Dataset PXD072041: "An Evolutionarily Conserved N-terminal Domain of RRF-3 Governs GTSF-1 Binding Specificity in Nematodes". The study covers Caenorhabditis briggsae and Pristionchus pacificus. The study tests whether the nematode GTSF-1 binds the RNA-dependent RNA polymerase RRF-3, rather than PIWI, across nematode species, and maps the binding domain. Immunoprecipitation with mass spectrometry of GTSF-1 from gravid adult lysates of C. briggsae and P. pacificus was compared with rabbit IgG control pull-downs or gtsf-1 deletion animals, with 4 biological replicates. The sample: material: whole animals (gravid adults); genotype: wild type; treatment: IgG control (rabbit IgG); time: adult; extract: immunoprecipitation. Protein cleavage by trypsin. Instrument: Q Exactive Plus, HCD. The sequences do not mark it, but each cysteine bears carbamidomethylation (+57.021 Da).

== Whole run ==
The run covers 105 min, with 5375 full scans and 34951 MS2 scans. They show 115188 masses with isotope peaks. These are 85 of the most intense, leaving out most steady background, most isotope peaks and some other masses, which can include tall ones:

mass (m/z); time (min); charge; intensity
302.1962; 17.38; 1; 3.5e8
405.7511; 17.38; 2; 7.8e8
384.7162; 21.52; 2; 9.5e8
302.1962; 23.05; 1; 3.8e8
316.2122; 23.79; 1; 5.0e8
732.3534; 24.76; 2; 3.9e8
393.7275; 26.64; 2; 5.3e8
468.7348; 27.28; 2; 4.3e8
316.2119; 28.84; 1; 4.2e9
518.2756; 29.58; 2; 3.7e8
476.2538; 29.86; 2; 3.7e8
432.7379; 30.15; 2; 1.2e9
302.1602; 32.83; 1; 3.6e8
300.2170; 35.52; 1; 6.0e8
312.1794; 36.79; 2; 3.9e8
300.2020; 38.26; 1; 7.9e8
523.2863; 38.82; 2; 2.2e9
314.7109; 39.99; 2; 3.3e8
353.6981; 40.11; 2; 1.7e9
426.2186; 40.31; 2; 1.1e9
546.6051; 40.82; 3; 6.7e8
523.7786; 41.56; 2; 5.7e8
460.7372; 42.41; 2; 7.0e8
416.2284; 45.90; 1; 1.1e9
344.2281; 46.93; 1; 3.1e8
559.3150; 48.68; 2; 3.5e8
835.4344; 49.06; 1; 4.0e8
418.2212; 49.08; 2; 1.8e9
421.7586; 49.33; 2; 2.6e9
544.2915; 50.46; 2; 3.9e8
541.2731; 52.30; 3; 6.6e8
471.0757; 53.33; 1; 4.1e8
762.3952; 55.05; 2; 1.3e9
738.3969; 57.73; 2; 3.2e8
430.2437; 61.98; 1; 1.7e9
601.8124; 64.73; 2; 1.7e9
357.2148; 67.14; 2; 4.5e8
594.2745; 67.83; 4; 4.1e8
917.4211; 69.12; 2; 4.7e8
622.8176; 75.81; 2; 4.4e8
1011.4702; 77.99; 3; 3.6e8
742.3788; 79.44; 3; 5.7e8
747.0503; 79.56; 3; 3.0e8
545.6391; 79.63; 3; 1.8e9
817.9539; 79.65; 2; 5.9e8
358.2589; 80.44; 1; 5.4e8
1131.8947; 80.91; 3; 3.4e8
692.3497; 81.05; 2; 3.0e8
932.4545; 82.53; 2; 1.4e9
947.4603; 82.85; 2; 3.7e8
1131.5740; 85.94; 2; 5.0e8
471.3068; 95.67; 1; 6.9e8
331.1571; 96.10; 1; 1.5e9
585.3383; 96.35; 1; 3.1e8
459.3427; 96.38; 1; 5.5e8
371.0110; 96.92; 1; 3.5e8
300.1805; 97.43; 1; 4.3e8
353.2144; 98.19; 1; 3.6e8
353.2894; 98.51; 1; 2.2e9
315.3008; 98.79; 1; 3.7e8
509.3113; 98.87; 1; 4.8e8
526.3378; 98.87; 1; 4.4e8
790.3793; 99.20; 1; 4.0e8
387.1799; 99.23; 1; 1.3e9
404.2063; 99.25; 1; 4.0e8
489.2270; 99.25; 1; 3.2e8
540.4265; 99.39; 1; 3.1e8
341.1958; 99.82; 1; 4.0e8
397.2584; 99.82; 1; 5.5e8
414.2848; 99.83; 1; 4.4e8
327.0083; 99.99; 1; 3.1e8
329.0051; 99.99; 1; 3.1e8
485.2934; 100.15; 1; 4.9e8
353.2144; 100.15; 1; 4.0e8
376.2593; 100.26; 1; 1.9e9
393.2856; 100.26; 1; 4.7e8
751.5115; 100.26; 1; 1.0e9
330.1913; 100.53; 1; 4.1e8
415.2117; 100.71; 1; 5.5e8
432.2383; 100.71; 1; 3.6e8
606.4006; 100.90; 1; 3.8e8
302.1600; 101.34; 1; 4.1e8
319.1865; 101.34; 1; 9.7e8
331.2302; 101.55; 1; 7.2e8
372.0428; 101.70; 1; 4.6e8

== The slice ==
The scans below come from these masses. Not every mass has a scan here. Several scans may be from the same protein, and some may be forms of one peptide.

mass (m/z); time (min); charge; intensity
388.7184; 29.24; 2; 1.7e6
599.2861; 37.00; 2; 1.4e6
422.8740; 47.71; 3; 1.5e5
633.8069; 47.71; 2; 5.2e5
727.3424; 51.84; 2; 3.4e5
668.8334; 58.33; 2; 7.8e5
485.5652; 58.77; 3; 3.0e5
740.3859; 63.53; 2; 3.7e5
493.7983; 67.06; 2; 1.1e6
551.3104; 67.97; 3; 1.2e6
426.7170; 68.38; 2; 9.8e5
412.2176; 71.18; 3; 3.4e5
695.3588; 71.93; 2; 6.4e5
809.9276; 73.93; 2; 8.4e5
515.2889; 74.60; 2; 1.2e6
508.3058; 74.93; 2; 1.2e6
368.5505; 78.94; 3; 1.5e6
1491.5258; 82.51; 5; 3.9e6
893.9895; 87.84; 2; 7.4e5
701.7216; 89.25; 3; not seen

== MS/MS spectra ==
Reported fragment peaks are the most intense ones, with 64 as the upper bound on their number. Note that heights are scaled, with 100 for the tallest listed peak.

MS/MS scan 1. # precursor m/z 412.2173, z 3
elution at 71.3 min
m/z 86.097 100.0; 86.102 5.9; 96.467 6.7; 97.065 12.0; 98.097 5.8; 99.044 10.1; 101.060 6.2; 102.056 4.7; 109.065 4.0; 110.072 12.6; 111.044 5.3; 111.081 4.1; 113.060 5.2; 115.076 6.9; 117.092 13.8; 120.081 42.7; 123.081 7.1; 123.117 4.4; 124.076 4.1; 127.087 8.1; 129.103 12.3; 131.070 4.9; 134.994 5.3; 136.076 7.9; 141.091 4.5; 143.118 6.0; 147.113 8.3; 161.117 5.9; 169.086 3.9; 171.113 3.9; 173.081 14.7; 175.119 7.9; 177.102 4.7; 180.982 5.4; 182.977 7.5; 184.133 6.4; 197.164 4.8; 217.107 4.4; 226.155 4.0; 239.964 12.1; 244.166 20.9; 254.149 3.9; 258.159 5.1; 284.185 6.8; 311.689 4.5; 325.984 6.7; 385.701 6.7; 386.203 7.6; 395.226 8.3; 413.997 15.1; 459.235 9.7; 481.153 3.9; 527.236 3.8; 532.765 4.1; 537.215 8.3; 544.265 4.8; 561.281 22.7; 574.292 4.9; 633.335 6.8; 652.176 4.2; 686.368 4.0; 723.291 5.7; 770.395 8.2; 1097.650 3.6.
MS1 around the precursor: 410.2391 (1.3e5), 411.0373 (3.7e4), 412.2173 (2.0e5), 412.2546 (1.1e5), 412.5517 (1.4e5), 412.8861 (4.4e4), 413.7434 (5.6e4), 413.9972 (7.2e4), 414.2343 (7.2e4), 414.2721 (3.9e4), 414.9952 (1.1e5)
Peak identities:
| m/z | ion |
|---|---|
| 86.10 | immonium L/I |
| 110.07 | immonium H |
| 120.08 | immonium F |
| 129.10 | y1-H2O |
| 143.12 | a2 |
| 147.11 | y1 |
| 171.11 | b2 |
| 226.16 | y2-H2O |
| 244.17 | y2 |
| 385.70 | y6 2+ |
| 459.24 | y7 2+ |
| 527.24 | HNFQ internal |
| 532.77 | y8 2+ |
| 561.28 | y9 2+ |
| 633.34 | y5 |
| 770.40 | y6 |
Best hit: IGFFHNFQPK
Match probability: 0.99
Other candidates: none
Source protein: Protein AAR2 homolog (WBGene00278489, A0A2A6D3D3, Pristionchus pacificus)

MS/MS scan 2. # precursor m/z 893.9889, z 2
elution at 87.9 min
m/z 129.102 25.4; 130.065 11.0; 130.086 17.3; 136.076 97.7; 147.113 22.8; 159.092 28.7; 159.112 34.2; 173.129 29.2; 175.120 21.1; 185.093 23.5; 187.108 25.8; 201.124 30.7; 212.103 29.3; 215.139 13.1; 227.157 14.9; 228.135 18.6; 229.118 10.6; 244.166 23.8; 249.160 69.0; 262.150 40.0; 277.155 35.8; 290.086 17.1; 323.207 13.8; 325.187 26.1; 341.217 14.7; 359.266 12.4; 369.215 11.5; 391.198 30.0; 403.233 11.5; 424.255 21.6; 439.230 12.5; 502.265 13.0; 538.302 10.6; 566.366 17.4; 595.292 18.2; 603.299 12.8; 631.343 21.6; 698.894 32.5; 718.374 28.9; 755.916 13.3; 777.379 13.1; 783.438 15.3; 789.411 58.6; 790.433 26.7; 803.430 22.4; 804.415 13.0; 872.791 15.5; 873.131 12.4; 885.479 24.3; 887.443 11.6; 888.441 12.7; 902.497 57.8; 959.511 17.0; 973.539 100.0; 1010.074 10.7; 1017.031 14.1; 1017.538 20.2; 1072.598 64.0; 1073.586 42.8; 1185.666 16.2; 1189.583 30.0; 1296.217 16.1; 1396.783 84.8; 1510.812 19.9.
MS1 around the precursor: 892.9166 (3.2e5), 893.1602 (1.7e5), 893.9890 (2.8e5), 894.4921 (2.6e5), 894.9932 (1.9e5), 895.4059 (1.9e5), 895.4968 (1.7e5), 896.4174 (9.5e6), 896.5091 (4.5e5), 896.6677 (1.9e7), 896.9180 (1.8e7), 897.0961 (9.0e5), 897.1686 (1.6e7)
Peak identities:
| m/z | ion |
|---|---|
| 136.08 | immonium Y |
| 173.13 | SL-CO internal |
| 175.12 | y1 |
| 201.12 | SL internal |
| 212.10 | NP internal |
| 228.14 | IN internal |
| 229.12 | LD internal |
| 249.16 | a2 |
| 277.16 | b2 |
| 325.19 | INP internal |
| 391.20 | b3 |
| 403.23 | y3 |
| 424.26 | PNLV internal |
| 439.23 | INPN internal |
| 631.34 | y5 |
| 698.89 | y13 2+ |
| 718.37 | y6 |
| 755.92 | y14 2+ |
| 789.41 | y7 |
| 885.48 | b8 |
| 902.50 | y8 |
| 973.54 | y9 |
| 1072.60 | y10 |
| 1396.78 | y13 |
| 1510.81 | y14 |
Best hit: YINPNLVAIASLDEVR
Match probability: 0.99
Other candidates: none
Source protein: ER membrane protein complex subunit 1 (WBGene00304454, A0A8R1Z5I5, Pristionchus pacificus)

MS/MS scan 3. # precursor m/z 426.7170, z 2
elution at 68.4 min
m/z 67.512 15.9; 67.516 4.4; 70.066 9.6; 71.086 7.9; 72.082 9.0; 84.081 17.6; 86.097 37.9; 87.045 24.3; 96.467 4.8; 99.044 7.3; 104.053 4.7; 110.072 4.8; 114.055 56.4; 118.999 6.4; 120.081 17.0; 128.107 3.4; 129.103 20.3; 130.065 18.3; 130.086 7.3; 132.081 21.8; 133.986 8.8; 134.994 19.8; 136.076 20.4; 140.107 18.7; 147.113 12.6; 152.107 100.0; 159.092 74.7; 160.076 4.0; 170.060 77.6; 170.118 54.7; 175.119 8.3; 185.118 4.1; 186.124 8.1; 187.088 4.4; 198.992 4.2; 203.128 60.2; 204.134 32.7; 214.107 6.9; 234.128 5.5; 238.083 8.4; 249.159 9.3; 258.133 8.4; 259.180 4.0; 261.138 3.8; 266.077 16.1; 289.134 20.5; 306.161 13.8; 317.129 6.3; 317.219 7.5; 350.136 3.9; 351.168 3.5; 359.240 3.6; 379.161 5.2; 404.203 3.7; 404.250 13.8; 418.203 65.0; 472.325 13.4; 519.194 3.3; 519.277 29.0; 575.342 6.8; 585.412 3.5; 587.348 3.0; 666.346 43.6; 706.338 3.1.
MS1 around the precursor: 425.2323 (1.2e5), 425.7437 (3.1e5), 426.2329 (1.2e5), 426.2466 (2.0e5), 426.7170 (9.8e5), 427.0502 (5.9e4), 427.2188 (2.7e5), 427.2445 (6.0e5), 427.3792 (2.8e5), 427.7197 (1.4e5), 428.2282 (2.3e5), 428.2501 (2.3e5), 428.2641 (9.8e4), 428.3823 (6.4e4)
Peak identities:
| m/z | ion |
|---|---|
| 84.08 | immonium K-NH3 |
| 86.10 | immonium L/I |
| 120.08 | immonium F |
| 129.10 | y1-H2O |
| 130.09 | y1-NH3 |
| 147.11 | y1 |
| 159.09 | immonium W |
| 186.12 | y2-H2O |
| 204.13 | y2 |
| 306.16 | a2 |
| 317.22 | y3 |
| 350.14 | FDS internal |
| 404.25 | y4 |
| 418.20 | precursor-NH3 2+ |
| 519.28 | y5 |
| 666.35 | y6 |
Best hit: WFDSLGK
Match probability: 0.99
Other candidates: none
Source protein: Ndg-4 (WBGene00278562, A0A2A6B4A1, Pristionchus pacificus)

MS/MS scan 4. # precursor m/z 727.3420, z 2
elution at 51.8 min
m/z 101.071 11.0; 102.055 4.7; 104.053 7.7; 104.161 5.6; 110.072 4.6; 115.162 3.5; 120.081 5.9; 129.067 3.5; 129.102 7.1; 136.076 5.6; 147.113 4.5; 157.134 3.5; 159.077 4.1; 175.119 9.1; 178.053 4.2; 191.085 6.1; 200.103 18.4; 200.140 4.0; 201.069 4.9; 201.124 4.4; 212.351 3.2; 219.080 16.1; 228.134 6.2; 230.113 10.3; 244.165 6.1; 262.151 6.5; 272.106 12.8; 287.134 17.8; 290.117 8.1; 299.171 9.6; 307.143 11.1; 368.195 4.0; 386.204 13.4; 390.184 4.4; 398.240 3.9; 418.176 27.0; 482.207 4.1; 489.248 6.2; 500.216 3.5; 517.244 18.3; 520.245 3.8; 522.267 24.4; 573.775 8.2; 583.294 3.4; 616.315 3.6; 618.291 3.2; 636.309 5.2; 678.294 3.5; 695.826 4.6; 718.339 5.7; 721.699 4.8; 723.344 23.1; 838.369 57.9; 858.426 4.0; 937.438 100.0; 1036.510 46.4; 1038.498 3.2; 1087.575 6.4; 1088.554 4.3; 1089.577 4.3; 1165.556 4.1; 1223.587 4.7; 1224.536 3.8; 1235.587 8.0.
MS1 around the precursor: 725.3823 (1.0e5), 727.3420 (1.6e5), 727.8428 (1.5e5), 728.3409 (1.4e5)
Peak identities:
| m/z | ion |
|---|---|
| 101.07 | immonium Q |
| 104.05 | immonium M |
| 136.08 | immonium Y |
| 159.08 | SA internal |
| 175.12 | y1 |
| 191.09 | a2 |
| 200.10 | AQ internal |
| 200.14 | QV-CO internal |
| 201.07 | b2-H2O |
| 219.08 | b2 |
| 228.13 | QV internal |
| 262.15 | y2 |
| 272.11 | b3-H2O |
| 287.13 | SAQ internal |
| 290.12 | b3 |
| 299.17 | AQV internal |
| 386.20 | SAQV internal |
| 398.24 | AQVV internal |
| 418.18 | b4 |
| 489.25 | a5 |
| 500.22 | b5-NH3 |
| 517.24 | b5 |
| 522.27 | y4 |
| 573.78 | y10-H2O 2+ |
| 616.32 | b6 |
| 636.31 | y5 |
| 718.34 | precursor-H2O 2+ |
| 723.34 | y6 |
| 838.37 | y7 |
| 937.44 | y8 |
| 1036.51 | y9 |
Best hit: MSAQVVDSNPYSR
Match probability: 0.99
Other candidates: none
Source protein: Ubiquitin-like modifier-activating enzyme 5 (WBGene00104491, A0A2A6C4U4, Pristionchus pacificus)

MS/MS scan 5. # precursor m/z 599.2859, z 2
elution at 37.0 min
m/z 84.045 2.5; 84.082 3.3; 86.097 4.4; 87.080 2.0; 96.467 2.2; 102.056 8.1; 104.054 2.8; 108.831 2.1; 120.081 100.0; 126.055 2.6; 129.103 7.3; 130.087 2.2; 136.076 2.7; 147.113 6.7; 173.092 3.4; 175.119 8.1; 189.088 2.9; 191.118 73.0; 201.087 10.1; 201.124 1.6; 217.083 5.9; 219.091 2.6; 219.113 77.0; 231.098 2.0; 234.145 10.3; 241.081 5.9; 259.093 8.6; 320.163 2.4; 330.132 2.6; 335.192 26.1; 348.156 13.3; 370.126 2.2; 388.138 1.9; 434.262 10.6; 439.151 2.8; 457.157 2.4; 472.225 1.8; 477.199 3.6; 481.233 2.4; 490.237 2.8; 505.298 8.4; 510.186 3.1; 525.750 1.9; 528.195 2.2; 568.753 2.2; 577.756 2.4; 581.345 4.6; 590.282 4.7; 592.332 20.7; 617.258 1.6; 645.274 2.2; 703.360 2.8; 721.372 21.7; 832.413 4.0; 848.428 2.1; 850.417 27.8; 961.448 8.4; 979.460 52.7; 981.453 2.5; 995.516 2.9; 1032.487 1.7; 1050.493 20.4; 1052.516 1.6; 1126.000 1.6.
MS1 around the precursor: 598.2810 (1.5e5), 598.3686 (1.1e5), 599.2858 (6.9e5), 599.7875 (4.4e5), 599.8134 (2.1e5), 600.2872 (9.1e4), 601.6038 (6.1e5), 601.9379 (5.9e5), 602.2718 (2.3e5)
Peak identities:
| m/z | ion |
|---|---|
| 84.05 | immonium E-H2O |
| 84.08 | immonium K-NH3 |
| 102.06 | immonium E |
| 120.08 | immonium F |
| 129.10 | y1-H2O |
| 130.09 | y1-NH3 |
| 147.11 | y1 |
| 173.09 | AE-CO internal |
| 189.09 | TS internal |
| 191.12 | a2 |
| 201.09 | AE internal |
| 201.12 | VT internal |
| 217.08 | ES internal |
| 219.11 | b2 |
| 231.10 | EE-CO internal |
| 234.15 | y2 |
| 241.08 | EE-H2O internal |
| 259.09 | EE internal |
| 320.16 | a3 |
| 330.13 | AEE internal |
| 335.19 | y3 |
| 348.16 | b3 |
| 370.13 | EEE-H2O internal |
| 388.14 | EEE internal |
| 434.26 | y4 |
| 477.20 | b4 |
| 481.23 | y9-H2O 2+ |
| 490.24 | y9 2+ |
| 505.30 | y5 |
| 525.75 | y10 2+ |
| 590.28 | precursor-H2O 2+ |
| 592.33 | y6 |
| 703.36 | y7-H2O |
| 721.37 | y7 |
| 832.41 | y8-H2O |
| 850.42 | y8 |
| 961.45 | y9-H2O |
| 979.46 | y9 |
| 1032.49 | y10-H2O |
| 1050.49 | y10 |
Best hit: FAEEESAVTSK
Match probability: 0.99
Other candidates: none
Source protein: Ubiquitin-like modifier-activating enzyme 5 (WBGene00104491, A0A2A6C4U4, Pristionchus pacificus)

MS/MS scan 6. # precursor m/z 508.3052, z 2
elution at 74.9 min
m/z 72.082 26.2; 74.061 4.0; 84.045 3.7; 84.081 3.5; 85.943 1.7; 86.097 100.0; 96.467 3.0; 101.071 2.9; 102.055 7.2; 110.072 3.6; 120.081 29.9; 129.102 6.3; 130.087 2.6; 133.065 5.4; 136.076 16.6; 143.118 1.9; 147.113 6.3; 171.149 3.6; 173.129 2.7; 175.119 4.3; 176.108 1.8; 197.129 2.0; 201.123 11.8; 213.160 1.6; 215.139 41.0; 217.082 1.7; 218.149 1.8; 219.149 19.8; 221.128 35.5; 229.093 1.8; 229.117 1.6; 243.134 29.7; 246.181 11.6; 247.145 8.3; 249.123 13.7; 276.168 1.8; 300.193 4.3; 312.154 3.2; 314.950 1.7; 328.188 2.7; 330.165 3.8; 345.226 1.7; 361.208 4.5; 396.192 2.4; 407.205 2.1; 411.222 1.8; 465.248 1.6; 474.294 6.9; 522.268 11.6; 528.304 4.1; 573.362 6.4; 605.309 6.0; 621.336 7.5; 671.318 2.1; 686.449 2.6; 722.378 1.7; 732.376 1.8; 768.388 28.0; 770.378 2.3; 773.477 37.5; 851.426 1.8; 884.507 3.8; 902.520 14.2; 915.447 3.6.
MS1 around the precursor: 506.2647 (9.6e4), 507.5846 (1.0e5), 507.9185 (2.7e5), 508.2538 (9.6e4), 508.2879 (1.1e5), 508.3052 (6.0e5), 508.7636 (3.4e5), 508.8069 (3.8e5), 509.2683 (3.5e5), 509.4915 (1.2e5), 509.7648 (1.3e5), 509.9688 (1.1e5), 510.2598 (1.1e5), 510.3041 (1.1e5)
Peak identities:
| m/z | ion |
|---|---|
| 72.08 | immonium V |
| 84.05 | immonium E-H2O |
| 84.08 | immonium K-NH3 |
| 86.10 | immonium L/I |
| 102.06 | immonium E |
| 129.10 | y1-H2O |
| 130.09 | y1-NH3 |
| 147.11 | y1 |
| 173.13 | SL-CO internal |
| 201.12 | SL internal |
| 213.16 | LV internal |
| 215.14 | a2 |
| 217.08 | ES internal |
| 243.13 | b2 |
| 246.18 | y2 |
| 300.19 | SLV internal |
| 312.15 | b3-H2O |
| 330.17 | b3 |
| 361.21 | y3 |
| 474.29 | y4 |
| 573.36 | y5 |
| 686.45 | y6 |
| 773.48 | y7 |
| 884.51 | y8-H2O |
| 902.52 | y8 |
Best hit: IESLVLDVK
Match probability: 0.99
Other candidates: none
Source protein: ER membrane protein complex subunit 1 (WBGene00304454, A0A8R1Z5I5, Pristionchus pacificus)
Probably mixed in: DIVHSGLEYTMTR/3 at m/z 507.92, with y1 175.12, b2 229.12, y2 276.17, b3 328.19, y3 407.21, b4 465.25, y5 671.32, b7 722.38, b8 851.43

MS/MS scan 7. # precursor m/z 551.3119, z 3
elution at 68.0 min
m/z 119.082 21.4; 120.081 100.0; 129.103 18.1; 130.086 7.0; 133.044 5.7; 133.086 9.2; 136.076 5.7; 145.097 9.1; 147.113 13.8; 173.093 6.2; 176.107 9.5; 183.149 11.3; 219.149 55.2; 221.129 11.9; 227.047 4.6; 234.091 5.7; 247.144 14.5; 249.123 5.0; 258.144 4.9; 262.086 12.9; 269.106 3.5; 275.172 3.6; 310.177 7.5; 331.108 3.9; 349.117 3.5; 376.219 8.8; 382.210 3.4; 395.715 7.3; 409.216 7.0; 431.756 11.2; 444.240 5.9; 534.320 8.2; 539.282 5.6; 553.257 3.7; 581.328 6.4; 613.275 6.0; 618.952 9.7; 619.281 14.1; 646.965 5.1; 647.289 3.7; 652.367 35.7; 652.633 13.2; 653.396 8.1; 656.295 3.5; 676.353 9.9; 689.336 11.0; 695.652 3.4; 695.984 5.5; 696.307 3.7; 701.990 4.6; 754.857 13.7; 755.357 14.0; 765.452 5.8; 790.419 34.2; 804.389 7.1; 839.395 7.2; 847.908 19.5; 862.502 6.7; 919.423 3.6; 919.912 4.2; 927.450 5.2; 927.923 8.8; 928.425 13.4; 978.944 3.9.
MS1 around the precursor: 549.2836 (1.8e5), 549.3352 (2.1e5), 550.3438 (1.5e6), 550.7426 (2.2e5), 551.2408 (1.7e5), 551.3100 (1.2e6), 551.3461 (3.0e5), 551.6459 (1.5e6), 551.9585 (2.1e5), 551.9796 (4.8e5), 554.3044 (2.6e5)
Peak identities:
| m/z | ion |
|---|---|
| 129.10 | y1-H2O |
| 130.09 | y1-NH3 |
| 136.08 | immonium Y |
| 145.10 | a2 |
| 147.11 | y1 |
| 173.09 | b2 |
| 310.18 | y2 |
| 382.21 | PGLN internal |
| 395.72 | b8 2+ |
| 409.22 | b4 |
| 431.76 | y8 2+ |
| 444.24 | b9 2+ |
| 581.33 | y5 |
| 652.37 | y6 |
| 765.45 | y7 |
| 790.42 | b8 |
| 862.50 | y8 |
Best hit: TAVHPGLNPIATAVYK
Match probability: 0.98
Other candidates: none
Source protein: ER membrane protein complex subunit 1 (WBGene00304454, A0A8R1Z5I5, Pristionchus pacificus)

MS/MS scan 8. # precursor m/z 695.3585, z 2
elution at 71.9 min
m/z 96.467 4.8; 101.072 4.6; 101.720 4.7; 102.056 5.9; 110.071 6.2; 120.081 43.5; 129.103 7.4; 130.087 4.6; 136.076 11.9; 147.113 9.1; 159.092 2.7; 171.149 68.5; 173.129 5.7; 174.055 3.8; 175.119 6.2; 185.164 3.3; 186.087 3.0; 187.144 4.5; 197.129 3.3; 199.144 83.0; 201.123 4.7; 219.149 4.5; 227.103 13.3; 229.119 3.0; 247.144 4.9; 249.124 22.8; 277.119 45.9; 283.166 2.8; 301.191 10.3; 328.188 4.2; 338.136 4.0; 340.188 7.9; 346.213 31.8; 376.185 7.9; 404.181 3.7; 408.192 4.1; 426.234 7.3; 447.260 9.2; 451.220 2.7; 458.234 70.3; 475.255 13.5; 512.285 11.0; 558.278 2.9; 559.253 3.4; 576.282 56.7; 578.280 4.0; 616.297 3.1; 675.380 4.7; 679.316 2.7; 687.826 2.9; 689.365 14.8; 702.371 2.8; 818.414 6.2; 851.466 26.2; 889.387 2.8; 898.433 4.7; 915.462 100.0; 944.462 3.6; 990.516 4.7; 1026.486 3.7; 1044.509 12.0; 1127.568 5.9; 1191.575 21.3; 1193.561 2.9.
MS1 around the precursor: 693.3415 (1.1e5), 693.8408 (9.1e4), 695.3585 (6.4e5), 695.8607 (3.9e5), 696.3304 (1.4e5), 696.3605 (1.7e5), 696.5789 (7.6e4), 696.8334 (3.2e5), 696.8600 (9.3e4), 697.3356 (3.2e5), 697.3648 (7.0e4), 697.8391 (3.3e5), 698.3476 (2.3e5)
Peak identities:
| m/z | ion |
|---|---|
| 102.06 | immonium E |
| 120.08 | immonium F |
| 129.10 | y1-H2O |
| 130.09 | y1-NH3 |
| 147.11 | y1 |
| 171.15 | a2 |
| 186.09 | AN internal |
| 199.14 | b2 |
| 219.15 | VF-CO internal |
| 227.10 | EP internal |
| 247.14 | VF internal |
| 277.12 | y2-NH3 |
| 340.19 | PEL internal |
| 346.21 | b3 |
| 376.19 | VFE internal |
| 408.19 | y3 |
| 426.23 | y8-CH4SO 2+ |
| 447.26 | a4 |
| 458.23 | y8 2+ |
| 475.26 | b4 |
| 512.29 | y5-CH4SO |
| 559.25 | y5-NH3 |
| 576.28 | y5 |
| 689.37 | y6 |
| 818.41 | y7 |
| 851.47 | y8-CH4SO |
| 898.43 | y8-NH3 |
| 915.46 | y8 |
| 1026.49 | y9-H2O |
| 1044.51 | y9 |
| 1127.57 | y10-CH4SO |
| 1191.58 | y10 |
Best hit: VVFEPELPANM[Oxidation]K
Match probability: 0.99
Other candidates: none
Source protein: ER membrane protein complex subunit 1 (WBGene00304454, A0A8R1Z5I5, Pristionchus pacificus)

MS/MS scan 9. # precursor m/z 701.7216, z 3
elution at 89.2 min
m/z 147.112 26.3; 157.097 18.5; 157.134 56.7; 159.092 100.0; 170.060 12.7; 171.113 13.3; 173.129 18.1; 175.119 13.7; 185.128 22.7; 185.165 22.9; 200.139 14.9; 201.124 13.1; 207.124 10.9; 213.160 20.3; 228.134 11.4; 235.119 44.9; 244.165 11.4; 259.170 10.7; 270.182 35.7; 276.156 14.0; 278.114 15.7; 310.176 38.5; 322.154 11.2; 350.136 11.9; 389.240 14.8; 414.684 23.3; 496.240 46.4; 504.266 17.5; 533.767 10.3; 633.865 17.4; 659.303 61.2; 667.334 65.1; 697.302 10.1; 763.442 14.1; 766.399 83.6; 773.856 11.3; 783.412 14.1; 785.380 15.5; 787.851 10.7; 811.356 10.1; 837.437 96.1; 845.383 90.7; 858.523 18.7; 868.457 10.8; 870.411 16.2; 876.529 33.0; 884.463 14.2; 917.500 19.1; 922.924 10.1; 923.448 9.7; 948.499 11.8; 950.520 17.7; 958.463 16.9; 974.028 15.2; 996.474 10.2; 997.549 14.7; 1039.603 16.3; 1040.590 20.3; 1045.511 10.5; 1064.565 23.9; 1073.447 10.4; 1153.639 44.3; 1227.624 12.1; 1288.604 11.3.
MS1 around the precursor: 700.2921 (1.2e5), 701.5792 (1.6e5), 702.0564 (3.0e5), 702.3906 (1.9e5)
Peak identities:
| m/z | ion |
|---|---|
| 147.11 | y1 |
| 157.10 | b2 |
| 270.18 | b3 |
| 276.16 | y2 |
| 389.24 | y3 |
| 504.27 | y4 |
| 633.87 | b12 2+ |
| 667.33 | y5 |
| 763.44 | b8 |
| 766.40 | y6 |
| 837.44 | y7 |
| 858.52 | b9-H2O |
| 876.53 | b9 |
| 917.50 | y16 2+ |
| 950.52 | y8 |
| 974.03 | y17 2+ |
| 1039.60 | b10 |
| 1064.57 | y9 |
| 1153.64 | b11 |
| 1227.62 | y10 |
Best hit: GVIVVAHSIYNLAVYDLEK
Match probability: 0.99
Other candidates: none
Source protein: ER membrane protein complex subunit 1 (WBGene00304454, A0A8R1Z5I5, Pristionchus pacificus)

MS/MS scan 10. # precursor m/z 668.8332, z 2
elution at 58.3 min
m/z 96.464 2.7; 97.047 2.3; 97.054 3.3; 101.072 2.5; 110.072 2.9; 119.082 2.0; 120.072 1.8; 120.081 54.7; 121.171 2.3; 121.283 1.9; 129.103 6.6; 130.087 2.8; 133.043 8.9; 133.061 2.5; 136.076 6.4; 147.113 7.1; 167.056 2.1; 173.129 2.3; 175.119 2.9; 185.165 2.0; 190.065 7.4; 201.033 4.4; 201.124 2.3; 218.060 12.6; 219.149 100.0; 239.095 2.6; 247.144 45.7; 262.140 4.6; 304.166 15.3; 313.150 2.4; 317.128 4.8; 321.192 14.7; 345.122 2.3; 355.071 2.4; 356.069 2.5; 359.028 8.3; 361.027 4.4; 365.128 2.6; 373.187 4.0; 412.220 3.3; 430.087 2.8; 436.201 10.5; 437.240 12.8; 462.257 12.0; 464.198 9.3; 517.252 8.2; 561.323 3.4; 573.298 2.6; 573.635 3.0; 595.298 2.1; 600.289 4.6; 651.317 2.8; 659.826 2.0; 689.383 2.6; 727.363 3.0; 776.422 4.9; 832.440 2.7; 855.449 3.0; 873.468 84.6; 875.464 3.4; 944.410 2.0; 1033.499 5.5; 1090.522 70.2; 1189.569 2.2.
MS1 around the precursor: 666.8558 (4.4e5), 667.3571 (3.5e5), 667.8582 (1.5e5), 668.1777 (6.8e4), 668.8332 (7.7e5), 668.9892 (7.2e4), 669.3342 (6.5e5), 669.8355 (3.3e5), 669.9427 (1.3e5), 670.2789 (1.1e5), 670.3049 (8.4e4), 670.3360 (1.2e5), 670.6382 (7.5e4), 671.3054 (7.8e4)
Peak identities:
| m/z | ion |
|---|---|
| 101.07 | immonium Q |
| 120.08 | immonium F |
| 129.10 | y1-H2O |
| 130.09 | y1-NH3 |
| 133.04 | immonium C(cam) |
| 147.11 | y1 |
| 173.13 | SL-CO internal |
| 190.07 | GC-CO internal |
| 201.12 | SL internal |
| 218.06 | GC internal |
| 219.15 | a2 |
| 247.14 | b2 |
| 262.14 | y2 |
| 304.17 | b3 |
| 313.15 | PSQ internal |
| 317.13 | VGC internal |
| 345.12 | CPS internal |
| 412.22 | PSQV internal |
| 436.20 | a4 |
| 437.24 | y8 2+ |
| 462.26 | y4 |
| 464.20 | b4 |
| 517.25 | y9 2+ |
| 561.32 | y5 |
| 595.30 | y11 2+ |
| 659.83 | precursor-H2O 2+ |
| 689.38 | y6 |
| 776.42 | y7 |
| 855.45 | y8-H2O |
| 873.47 | y8 |
| 1033.50 | y9 |
| 1090.52 | y10 |
Best hit: FVGCPSQVSLDK
Match probability: 0.99
Other candidates: none
Source protein: ER membrane protein complex subunit 1 (WBGene00304454, A0A8R1Z5I5, Pristionchus pacificus)

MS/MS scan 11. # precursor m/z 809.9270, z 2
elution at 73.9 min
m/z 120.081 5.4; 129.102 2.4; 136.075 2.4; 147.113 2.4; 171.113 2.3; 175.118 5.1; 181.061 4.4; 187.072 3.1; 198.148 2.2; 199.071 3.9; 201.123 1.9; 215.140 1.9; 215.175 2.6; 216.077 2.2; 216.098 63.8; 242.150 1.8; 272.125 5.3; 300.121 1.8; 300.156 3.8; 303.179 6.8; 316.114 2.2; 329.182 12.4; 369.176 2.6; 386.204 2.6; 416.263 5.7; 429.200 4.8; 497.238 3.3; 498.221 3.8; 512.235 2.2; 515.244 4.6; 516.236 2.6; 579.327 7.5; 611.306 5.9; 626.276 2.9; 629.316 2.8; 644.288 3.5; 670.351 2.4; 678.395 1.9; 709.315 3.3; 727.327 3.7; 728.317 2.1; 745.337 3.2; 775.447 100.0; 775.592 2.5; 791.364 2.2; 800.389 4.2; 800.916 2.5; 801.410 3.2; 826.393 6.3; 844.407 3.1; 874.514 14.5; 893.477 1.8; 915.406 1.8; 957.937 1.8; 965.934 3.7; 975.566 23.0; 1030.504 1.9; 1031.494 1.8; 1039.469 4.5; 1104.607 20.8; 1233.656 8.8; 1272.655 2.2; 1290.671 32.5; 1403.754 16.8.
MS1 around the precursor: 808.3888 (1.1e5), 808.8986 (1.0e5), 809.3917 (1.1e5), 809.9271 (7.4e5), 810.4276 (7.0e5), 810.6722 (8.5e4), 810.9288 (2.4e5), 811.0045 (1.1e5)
Peak identities:
| m/z | ion |
|---|---|
| 136.08 | immonium Y |
| 171.11 | LG internal |
| 175.12 | y1 |
| 187.07 | GE internal |
| 199.07 | b2-NH3 |
| 201.12 | TV internal |
| 216.10 | b2 |
| 242.15 | QL internal |
| 300.16 | LGE internal |
| 303.18 | y2 |
| 316.11 | GEE internal |
| 329.18 | b3 |
| 369.18 | b4-NH3 |
| 386.20 | b4 |
| 416.26 | y3 |
| 429.20 | LGEE internal |
| 497.24 | b5-H2O |
| 498.22 | b5-NH3 |
| 515.24 | b5 |
| 579.33 | y4 |
| 626.28 | b6-H2O |
| 644.29 | b6 |
| 678.40 | y5 |
| 727.33 | b7-H2O |
| 728.32 | b7-NH3 |
| 745.34 | b7 |
| 775.45 | y6 |
| 800.92 | precursor-H2O 2+ |
| 801.41 | precursor-NH3 2+ |
| 826.39 | b8-H2O |
| 844.41 | b8 |
| 874.51 | y7 |
| 975.57 | y8 |
| 1104.61 | y9 |
| 1233.66 | y10 |
| 1272.66 | y11-H2O |
| 1290.67 | y11 |
| 1403.75 | y12 |
Best hit: SQLGEETVPVYIQR
Match probability: 0.99
Other candidates: none
Source protein: ER membrane protein complex subunit 1 (WBGene00304454, A0A8R1Z5I5, Pristionchus pacificus)

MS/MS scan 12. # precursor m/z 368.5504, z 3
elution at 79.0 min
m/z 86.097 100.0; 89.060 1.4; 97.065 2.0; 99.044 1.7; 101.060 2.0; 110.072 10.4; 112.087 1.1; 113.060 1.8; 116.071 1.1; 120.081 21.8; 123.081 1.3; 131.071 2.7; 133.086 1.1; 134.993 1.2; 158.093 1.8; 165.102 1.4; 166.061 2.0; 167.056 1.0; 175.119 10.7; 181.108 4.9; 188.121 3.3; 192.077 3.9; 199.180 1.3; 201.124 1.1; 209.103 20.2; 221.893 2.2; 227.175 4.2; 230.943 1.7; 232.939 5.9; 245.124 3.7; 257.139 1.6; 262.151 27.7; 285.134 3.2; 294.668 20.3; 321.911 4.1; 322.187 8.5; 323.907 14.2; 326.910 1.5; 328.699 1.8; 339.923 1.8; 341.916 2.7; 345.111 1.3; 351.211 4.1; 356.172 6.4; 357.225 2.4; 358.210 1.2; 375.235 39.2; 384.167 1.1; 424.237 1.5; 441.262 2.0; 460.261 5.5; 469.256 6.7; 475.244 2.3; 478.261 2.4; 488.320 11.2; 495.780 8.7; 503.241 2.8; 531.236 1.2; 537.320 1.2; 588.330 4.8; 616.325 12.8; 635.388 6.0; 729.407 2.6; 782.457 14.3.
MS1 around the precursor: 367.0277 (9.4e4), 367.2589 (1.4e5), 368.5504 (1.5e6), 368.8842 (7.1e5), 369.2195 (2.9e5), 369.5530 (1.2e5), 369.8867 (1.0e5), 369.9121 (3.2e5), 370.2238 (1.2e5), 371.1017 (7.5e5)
Peak identities:
| m/z | ion |
|---|---|
| 86.10 | immonium L/I |
| 110.07 | immonium H |
| 112.09 | immonium R-NH3 |
| 120.08 | immonium F |
| 158.09 | y1-NH3 |
| 175.12 | y1 |
| 181.11 | AH-CO internal |
| 188.12 | y3 2+ |
| 199.18 | LL-CO internal |
| 201.12 | LS internal |
| 209.10 | AH internal |
| 227.18 | LL internal |
| 245.12 | y2-NH3 |
| 257.14 | HF-CO internal |
| 262.15 | y2 |
| 285.13 | HF internal |
| 322.19 | b3 |
| 356.17 | AHF internal |
| 357.23 | y3-H2O |
| 358.21 | y3-NH3 |
| 375.24 | y3 |
| 441.26 | a4 |
| 460.26 | y7 2+ |
| 469.26 | b4 |
| 488.32 | y4 |
| 495.78 | y8 2+ |
| 503.24 | AHFF internal |
| 588.33 | a5 |
| 616.33 | b5 |
| 635.39 | y5 |
| 729.41 | b6 |
| 782.46 | y6 |
Best hit: IAHFFLLSR
Match probability: 0.99
Other candidates: none
Source protein: Uncharacterized protein (WBGene00274213, A0A2A6BNK8, Pristionchus pacificus)

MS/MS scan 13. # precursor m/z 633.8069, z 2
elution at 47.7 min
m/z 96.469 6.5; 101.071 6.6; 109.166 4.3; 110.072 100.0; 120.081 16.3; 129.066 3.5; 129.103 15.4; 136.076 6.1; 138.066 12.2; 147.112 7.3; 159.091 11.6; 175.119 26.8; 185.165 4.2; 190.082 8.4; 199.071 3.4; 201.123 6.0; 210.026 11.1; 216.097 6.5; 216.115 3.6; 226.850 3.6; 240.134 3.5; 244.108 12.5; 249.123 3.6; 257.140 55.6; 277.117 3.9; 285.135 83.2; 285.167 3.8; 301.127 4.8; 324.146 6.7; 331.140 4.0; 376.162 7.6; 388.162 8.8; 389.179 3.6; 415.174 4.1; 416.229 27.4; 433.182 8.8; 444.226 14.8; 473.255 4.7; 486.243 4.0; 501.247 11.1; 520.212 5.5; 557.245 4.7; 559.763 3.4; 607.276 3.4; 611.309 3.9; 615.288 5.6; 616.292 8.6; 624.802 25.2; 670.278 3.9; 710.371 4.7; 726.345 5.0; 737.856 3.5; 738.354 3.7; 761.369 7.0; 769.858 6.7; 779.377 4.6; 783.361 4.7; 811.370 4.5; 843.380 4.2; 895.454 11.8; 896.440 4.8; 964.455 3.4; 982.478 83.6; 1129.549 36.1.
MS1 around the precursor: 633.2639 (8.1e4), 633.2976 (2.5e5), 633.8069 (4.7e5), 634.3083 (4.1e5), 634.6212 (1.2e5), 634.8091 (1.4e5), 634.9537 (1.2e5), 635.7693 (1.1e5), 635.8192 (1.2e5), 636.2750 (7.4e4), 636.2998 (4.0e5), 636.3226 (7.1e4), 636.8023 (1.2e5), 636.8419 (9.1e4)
Peak identities:
| m/z | ion |
|---|---|
| 101.07 | immonium Q |
| 110.07 | immonium H |
| 120.08 | immonium F |
| 136.08 | immonium Y |
| 175.12 | y1 |
| 257.14 | a2 |
| 285.14 | b2 |
| 557.25 | b5 |
| 624.80 | precursor-H2O 2+ |
| 710.37 | y5 |
| 895.45 | y7 |
| 982.48 | y8 |
| 1129.55 | y9 |
Best hit: HFSGQYCLVR
Match probability: 0.99
Other candidates: none
Source protein: Ndg-4 (WBGene00278562, A0A2A6B4A1, Pristionchus pacificus)

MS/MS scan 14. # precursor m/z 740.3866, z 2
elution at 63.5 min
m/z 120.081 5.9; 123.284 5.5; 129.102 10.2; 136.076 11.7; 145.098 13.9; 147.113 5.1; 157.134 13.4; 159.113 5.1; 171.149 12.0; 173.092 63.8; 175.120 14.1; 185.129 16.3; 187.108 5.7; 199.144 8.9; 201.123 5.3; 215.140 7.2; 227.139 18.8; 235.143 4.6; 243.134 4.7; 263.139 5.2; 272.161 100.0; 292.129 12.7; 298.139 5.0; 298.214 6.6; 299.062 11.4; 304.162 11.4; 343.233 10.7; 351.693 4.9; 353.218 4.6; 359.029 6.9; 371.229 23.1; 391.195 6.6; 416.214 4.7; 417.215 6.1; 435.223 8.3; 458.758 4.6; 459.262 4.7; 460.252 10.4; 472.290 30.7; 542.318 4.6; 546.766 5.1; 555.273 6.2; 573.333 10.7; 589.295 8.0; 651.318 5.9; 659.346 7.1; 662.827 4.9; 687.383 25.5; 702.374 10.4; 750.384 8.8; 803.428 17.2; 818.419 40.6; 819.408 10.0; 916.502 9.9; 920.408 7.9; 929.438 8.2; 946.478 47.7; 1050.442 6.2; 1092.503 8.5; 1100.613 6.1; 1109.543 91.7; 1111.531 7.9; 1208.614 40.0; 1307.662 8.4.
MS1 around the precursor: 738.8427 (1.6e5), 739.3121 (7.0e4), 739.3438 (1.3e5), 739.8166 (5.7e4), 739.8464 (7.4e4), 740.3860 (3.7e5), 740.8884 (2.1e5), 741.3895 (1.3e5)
Peak identities:
| m/z | ion |
|---|---|
| 136.08 | immonium Y |
| 145.10 | a2 |
| 171.15 | VV-CO internal |
| 173.09 | b2 |
| 175.12 | y1 |
| 199.14 | VV internal |
| 201.12 | TV internal |
| 235.14 | VY-CO internal |
| 263.14 | VY internal |
| 272.16 | b3 |
| 292.13 | YQ internal |
| 343.23 | a4 |
| 353.22 | b4-H2O |
| 371.23 | b4 |
| 391.20 | VYQ internal |
| 472.29 | y4 |
| 546.77 | y9-NH3 2+ |
| 555.27 | y9 2+ |
| 573.33 | y5 |
| 687.38 | y6 |
| 818.42 | y7 |
| 946.48 | y8 |
| 1109.54 | y9 |
| 1208.61 | y10 |
Best hit: TAVVYQMNTPTVR
Match probability: 0.99
Other candidates: none
Source protein: Uncharacterized protein (WBGene00274213, A0A2A6BNK8, Pristionchus pacificus)

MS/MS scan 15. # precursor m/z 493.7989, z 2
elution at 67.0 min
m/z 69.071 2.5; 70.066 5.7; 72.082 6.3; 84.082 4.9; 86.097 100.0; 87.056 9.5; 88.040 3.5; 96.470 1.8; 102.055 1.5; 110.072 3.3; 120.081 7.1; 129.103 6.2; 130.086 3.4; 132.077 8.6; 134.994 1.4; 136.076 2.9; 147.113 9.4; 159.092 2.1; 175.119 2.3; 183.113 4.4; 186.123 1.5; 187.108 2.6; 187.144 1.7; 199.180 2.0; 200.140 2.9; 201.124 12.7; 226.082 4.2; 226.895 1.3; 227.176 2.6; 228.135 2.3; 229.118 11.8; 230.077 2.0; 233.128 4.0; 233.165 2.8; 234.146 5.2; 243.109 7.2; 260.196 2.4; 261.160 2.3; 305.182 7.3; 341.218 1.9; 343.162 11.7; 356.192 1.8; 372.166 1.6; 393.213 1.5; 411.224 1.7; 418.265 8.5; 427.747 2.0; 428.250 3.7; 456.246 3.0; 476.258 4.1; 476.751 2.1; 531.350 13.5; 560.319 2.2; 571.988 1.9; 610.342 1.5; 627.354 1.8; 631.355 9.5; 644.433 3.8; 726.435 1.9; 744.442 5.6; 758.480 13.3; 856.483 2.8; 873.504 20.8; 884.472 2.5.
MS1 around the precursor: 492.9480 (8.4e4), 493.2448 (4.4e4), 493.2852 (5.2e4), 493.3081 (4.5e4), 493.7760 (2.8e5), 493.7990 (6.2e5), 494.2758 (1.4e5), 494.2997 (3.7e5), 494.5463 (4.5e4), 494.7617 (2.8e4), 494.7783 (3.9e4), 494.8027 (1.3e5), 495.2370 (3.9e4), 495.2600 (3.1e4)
Peak identities:
| m/z | ion |
|---|---|
| 84.08 | immonium K-NH3 |
| 86.10 | immonium L/I |
| 87.06 | immonium N |
| 88.04 | immonium D |
| 129.10 | y1-H2O |
| 130.09 | y1-NH3 |
| 147.11 | y1 |
| 199.18 | IL-CO internal |
| 200.14 | NI-CO internal |
| 201.12 | a2 |
| 227.18 | IL internal |
| 228.14 | NI internal |
| 229.12 | b2 |
| 230.08 | DN internal |
| 234.15 | y2 |
| 305.18 | y3 |
| 341.22 | NIL internal |
| 343.16 | b3 |
| 418.27 | y4 |
| 428.25 | y8-H2O 2+ |
| 456.25 | b4 |
| 531.35 | y5 |
| 644.43 | y6 |
| 758.48 | y7 |
| 856.48 | y8-NH3 |
| 873.50 | y8 |
Best hit: IDNILLASK
Match probability: 0.99
Other candidates: none
Source protein: ER membrane protein complex subunit 1 (WBGene00304454, A0A8R1Z5I5, Pristionchus pacificus)

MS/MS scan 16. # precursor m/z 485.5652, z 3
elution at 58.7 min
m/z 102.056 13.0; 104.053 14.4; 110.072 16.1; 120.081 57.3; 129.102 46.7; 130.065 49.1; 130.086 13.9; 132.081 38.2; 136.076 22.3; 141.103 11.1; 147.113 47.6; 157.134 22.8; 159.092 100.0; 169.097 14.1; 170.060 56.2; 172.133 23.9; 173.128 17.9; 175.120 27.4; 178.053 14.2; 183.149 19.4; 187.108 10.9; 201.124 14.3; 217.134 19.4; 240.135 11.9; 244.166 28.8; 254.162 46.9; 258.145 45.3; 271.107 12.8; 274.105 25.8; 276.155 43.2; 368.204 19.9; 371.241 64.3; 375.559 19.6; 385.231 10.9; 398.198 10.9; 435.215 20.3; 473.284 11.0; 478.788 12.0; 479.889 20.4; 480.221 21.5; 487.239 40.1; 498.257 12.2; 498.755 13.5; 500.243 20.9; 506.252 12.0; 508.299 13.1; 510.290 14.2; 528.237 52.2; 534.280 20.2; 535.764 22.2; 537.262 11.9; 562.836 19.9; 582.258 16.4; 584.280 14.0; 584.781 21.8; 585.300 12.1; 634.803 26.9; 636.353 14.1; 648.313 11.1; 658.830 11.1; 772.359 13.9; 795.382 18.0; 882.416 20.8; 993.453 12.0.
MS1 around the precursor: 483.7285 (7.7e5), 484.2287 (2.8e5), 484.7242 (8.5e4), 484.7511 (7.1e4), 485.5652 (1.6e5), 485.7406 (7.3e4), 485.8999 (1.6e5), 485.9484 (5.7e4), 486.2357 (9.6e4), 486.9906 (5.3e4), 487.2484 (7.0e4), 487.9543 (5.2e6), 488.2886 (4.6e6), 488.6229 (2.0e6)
Peak identities:
| m/z | ion |
|---|---|
| 102.06 | immonium E |
| 120.08 | immonium F |
| 129.10 | y1-H2O |
| 130.07 | y2-NH3 2+ |
| 130.09 | y1-NH3 |
| 147.11 | y1 |
| 159.09 | immonium W |
| 258.15 | y2-H2O |
| 274.11 | TGD internal |
| 276.16 | y2 |
| 398.20 | y6 2+ |
| 479.89 | precursor-NH3 3+ |
| 480.22 | precursor-NH3 3+ isotope |
| 498.26 | y8 2+ |
| 498.76 | y8 2+ isotope |
| 584.28 | y10 2+ |
| 634.80 | y11 2+ |
| 648.31 | y5 |
| 795.38 | y6 |
| 882.42 | y7 |
Best hit: WTGDLSFEKDEK
Match probability: 0.99
Other candidates: none
Source protein: ER membrane protein complex subunit 1 (WBGene00304454, A0A8R1Z5I5, Pristionchus pacificus)

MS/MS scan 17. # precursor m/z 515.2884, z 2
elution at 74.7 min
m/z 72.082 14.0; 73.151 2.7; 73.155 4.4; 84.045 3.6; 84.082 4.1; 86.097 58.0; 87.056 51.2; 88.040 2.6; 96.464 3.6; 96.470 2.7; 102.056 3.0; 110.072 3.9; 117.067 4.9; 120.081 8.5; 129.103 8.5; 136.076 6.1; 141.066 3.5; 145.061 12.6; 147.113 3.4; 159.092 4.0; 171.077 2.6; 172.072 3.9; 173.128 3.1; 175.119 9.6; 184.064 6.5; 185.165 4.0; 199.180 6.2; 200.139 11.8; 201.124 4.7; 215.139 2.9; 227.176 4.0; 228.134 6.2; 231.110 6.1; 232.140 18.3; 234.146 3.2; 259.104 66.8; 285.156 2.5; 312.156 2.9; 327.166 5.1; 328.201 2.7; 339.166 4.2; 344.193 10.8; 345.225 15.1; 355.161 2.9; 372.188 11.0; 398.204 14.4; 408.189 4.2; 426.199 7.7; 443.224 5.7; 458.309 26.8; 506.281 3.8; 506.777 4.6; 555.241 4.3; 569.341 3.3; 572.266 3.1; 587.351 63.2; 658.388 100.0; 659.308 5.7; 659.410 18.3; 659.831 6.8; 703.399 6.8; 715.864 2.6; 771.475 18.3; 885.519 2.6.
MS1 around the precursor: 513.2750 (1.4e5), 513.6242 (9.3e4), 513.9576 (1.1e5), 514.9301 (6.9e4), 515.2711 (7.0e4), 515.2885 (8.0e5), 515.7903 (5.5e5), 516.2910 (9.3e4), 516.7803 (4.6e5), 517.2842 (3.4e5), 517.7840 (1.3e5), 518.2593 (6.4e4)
Peak identities:
| m/z | ion |
|---|---|
| 84.05 | immonium E-H2O |
| 86.10 | immonium L/I |
| 87.06 | immonium N |
| 102.06 | immonium E |
| 117.07 | a2 |
| 145.06 | b2 |
| 172.07 | GN internal |
| 175.12 | y1 |
| 199.18 | IL-CO internal |
| 200.14 | NL-CO internal |
| 227.18 | IL internal |
| 228.13 | NL internal |
| 231.11 | a3 |
| 232.14 | y2 |
| 259.10 | b3 |
| 285.16 | GNL internal |
| 328.20 | y3-NH3 |
| 344.19 | a4 |
| 345.23 | y3 |
| 355.16 | b4-NH3 |
| 372.19 | b4 |
| 426.20 | b5-NH3 |
| 443.22 | b5 |
| 458.31 | y4 |
| 506.28 | precursor-H2O 2+ |
| 506.78 | precursor-NH3 2+ |
| 555.24 | b6-NH3 |
| 569.34 | y5-H2O |
| 572.27 | b6 |
| 587.35 | y5 |
| 658.39 | y6 |
| 771.48 | y7 |
| 885.52 | y8 |
Best hit: SGNLAEILGR
Match probability: 0.99
Other candidates: none
Source protein: ER membrane protein complex subunit 1 (WBGene00304454, A0A8R1Z5I5, Pristionchus pacificus)

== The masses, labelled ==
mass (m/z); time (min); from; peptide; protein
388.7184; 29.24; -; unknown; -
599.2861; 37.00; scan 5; FAEEESAVTSK; Ubiquitin-like modifier-activating enzyme 5 (A0A2A6C4U4)
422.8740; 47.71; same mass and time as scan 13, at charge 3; HFSGQYCLVR; Ndg-4 (A0A2A6B4A1)
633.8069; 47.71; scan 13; HFSGQYCLVR; Ndg-4 (A0A2A6B4A1)
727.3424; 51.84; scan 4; MSAQVVDSNPYSR; Ubiquitin-like modifier-activating enzyme 5 (A0A2A6C4U4)
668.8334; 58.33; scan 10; FVGCPSQVSLDK; ER membrane protein complex subunit 1 (A0A8R1Z5I5)
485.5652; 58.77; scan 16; WTGDLSFEKDEK; ER membrane protein complex subunit 1 (A0A8R1Z5I5)
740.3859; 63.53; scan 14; TAVVYQMNTPTVR; Uncharacterized protein (A0A2A6BNK8)
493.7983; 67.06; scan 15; IDNILLASK; ER membrane protein complex subunit 1 (A0A8R1Z5I5)
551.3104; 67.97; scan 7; TAVHPGLNPIATAVYK; ER membrane protein complex subunit 1 (A0A8R1Z5I5)
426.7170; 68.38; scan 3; WFDSLGK; Ndg-4 (A0A2A6B4A1)
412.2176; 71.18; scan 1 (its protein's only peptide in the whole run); IGFFHNFQPK; Protein AAR2 homolog (A0A2A6D3D3) (rests on one peptide)
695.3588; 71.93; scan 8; VVFEPELPANM[Oxidation]K; ER membrane protein complex subunit 1 (A0A8R1Z5I5)
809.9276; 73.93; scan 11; SQLGEETVPVYIQR; ER membrane protein complex subunit 1 (A0A8R1Z5I5)
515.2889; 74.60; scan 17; SGNLAEILGR; ER membrane protein complex subunit 1 (A0A8R1Z5I5)
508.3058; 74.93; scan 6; IESLVLDVK; ER membrane protein complex subunit 1 (A0A8R1Z5I5)
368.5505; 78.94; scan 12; IAHFFLLSR; Uncharacterized protein (A0A2A6BNK8)
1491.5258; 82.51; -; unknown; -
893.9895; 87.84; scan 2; YINPNLVAIASLDEVR; ER membrane protein complex subunit 1 (A0A8R1Z5I5)
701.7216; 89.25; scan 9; GVIVVAHSIYNLAVYDLEK; ER membrane protein complex subunit 1 (A0A8R1Z5I5)

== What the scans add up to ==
- Scans 2, 6, 7, 8, 9, 10, 11, 15, 16 and 17: 10 peptides of ER membrane protein complex subunit 1 (WBGene00304454, A0A8R1Z5I5, Pristionchus pacificus). These scans cover residues 34-45, 51-59, 319-337, 382-390, 474-483, 546-575, 629-640, 675-686 and 715-730 of its 970 residues.
- Scans 3 and 13: 2 peptides of Ndg-4 (WBGene00278562, A0A2A6B4A1, Pristionchus pacificus). These scans cover residues 110-116 and 143-152 of its 691 residues.
- Scans 4 and 5: 2 peptides of Ubiquitin-like modifier-activating enzyme 5 (WBGene00104491, A0A2A6C4U4, Pristionchus pacificus). These scans cover residues 214-226 and 535-545 of its 558 residues.
- Scans 12 and 14: 2 peptides of Uncharacterized protein (WBGene00274213, A0A2A6BNK8, Pristionchus pacificus). These scans cover residues 498-506 and 597-609 of its 939 residues.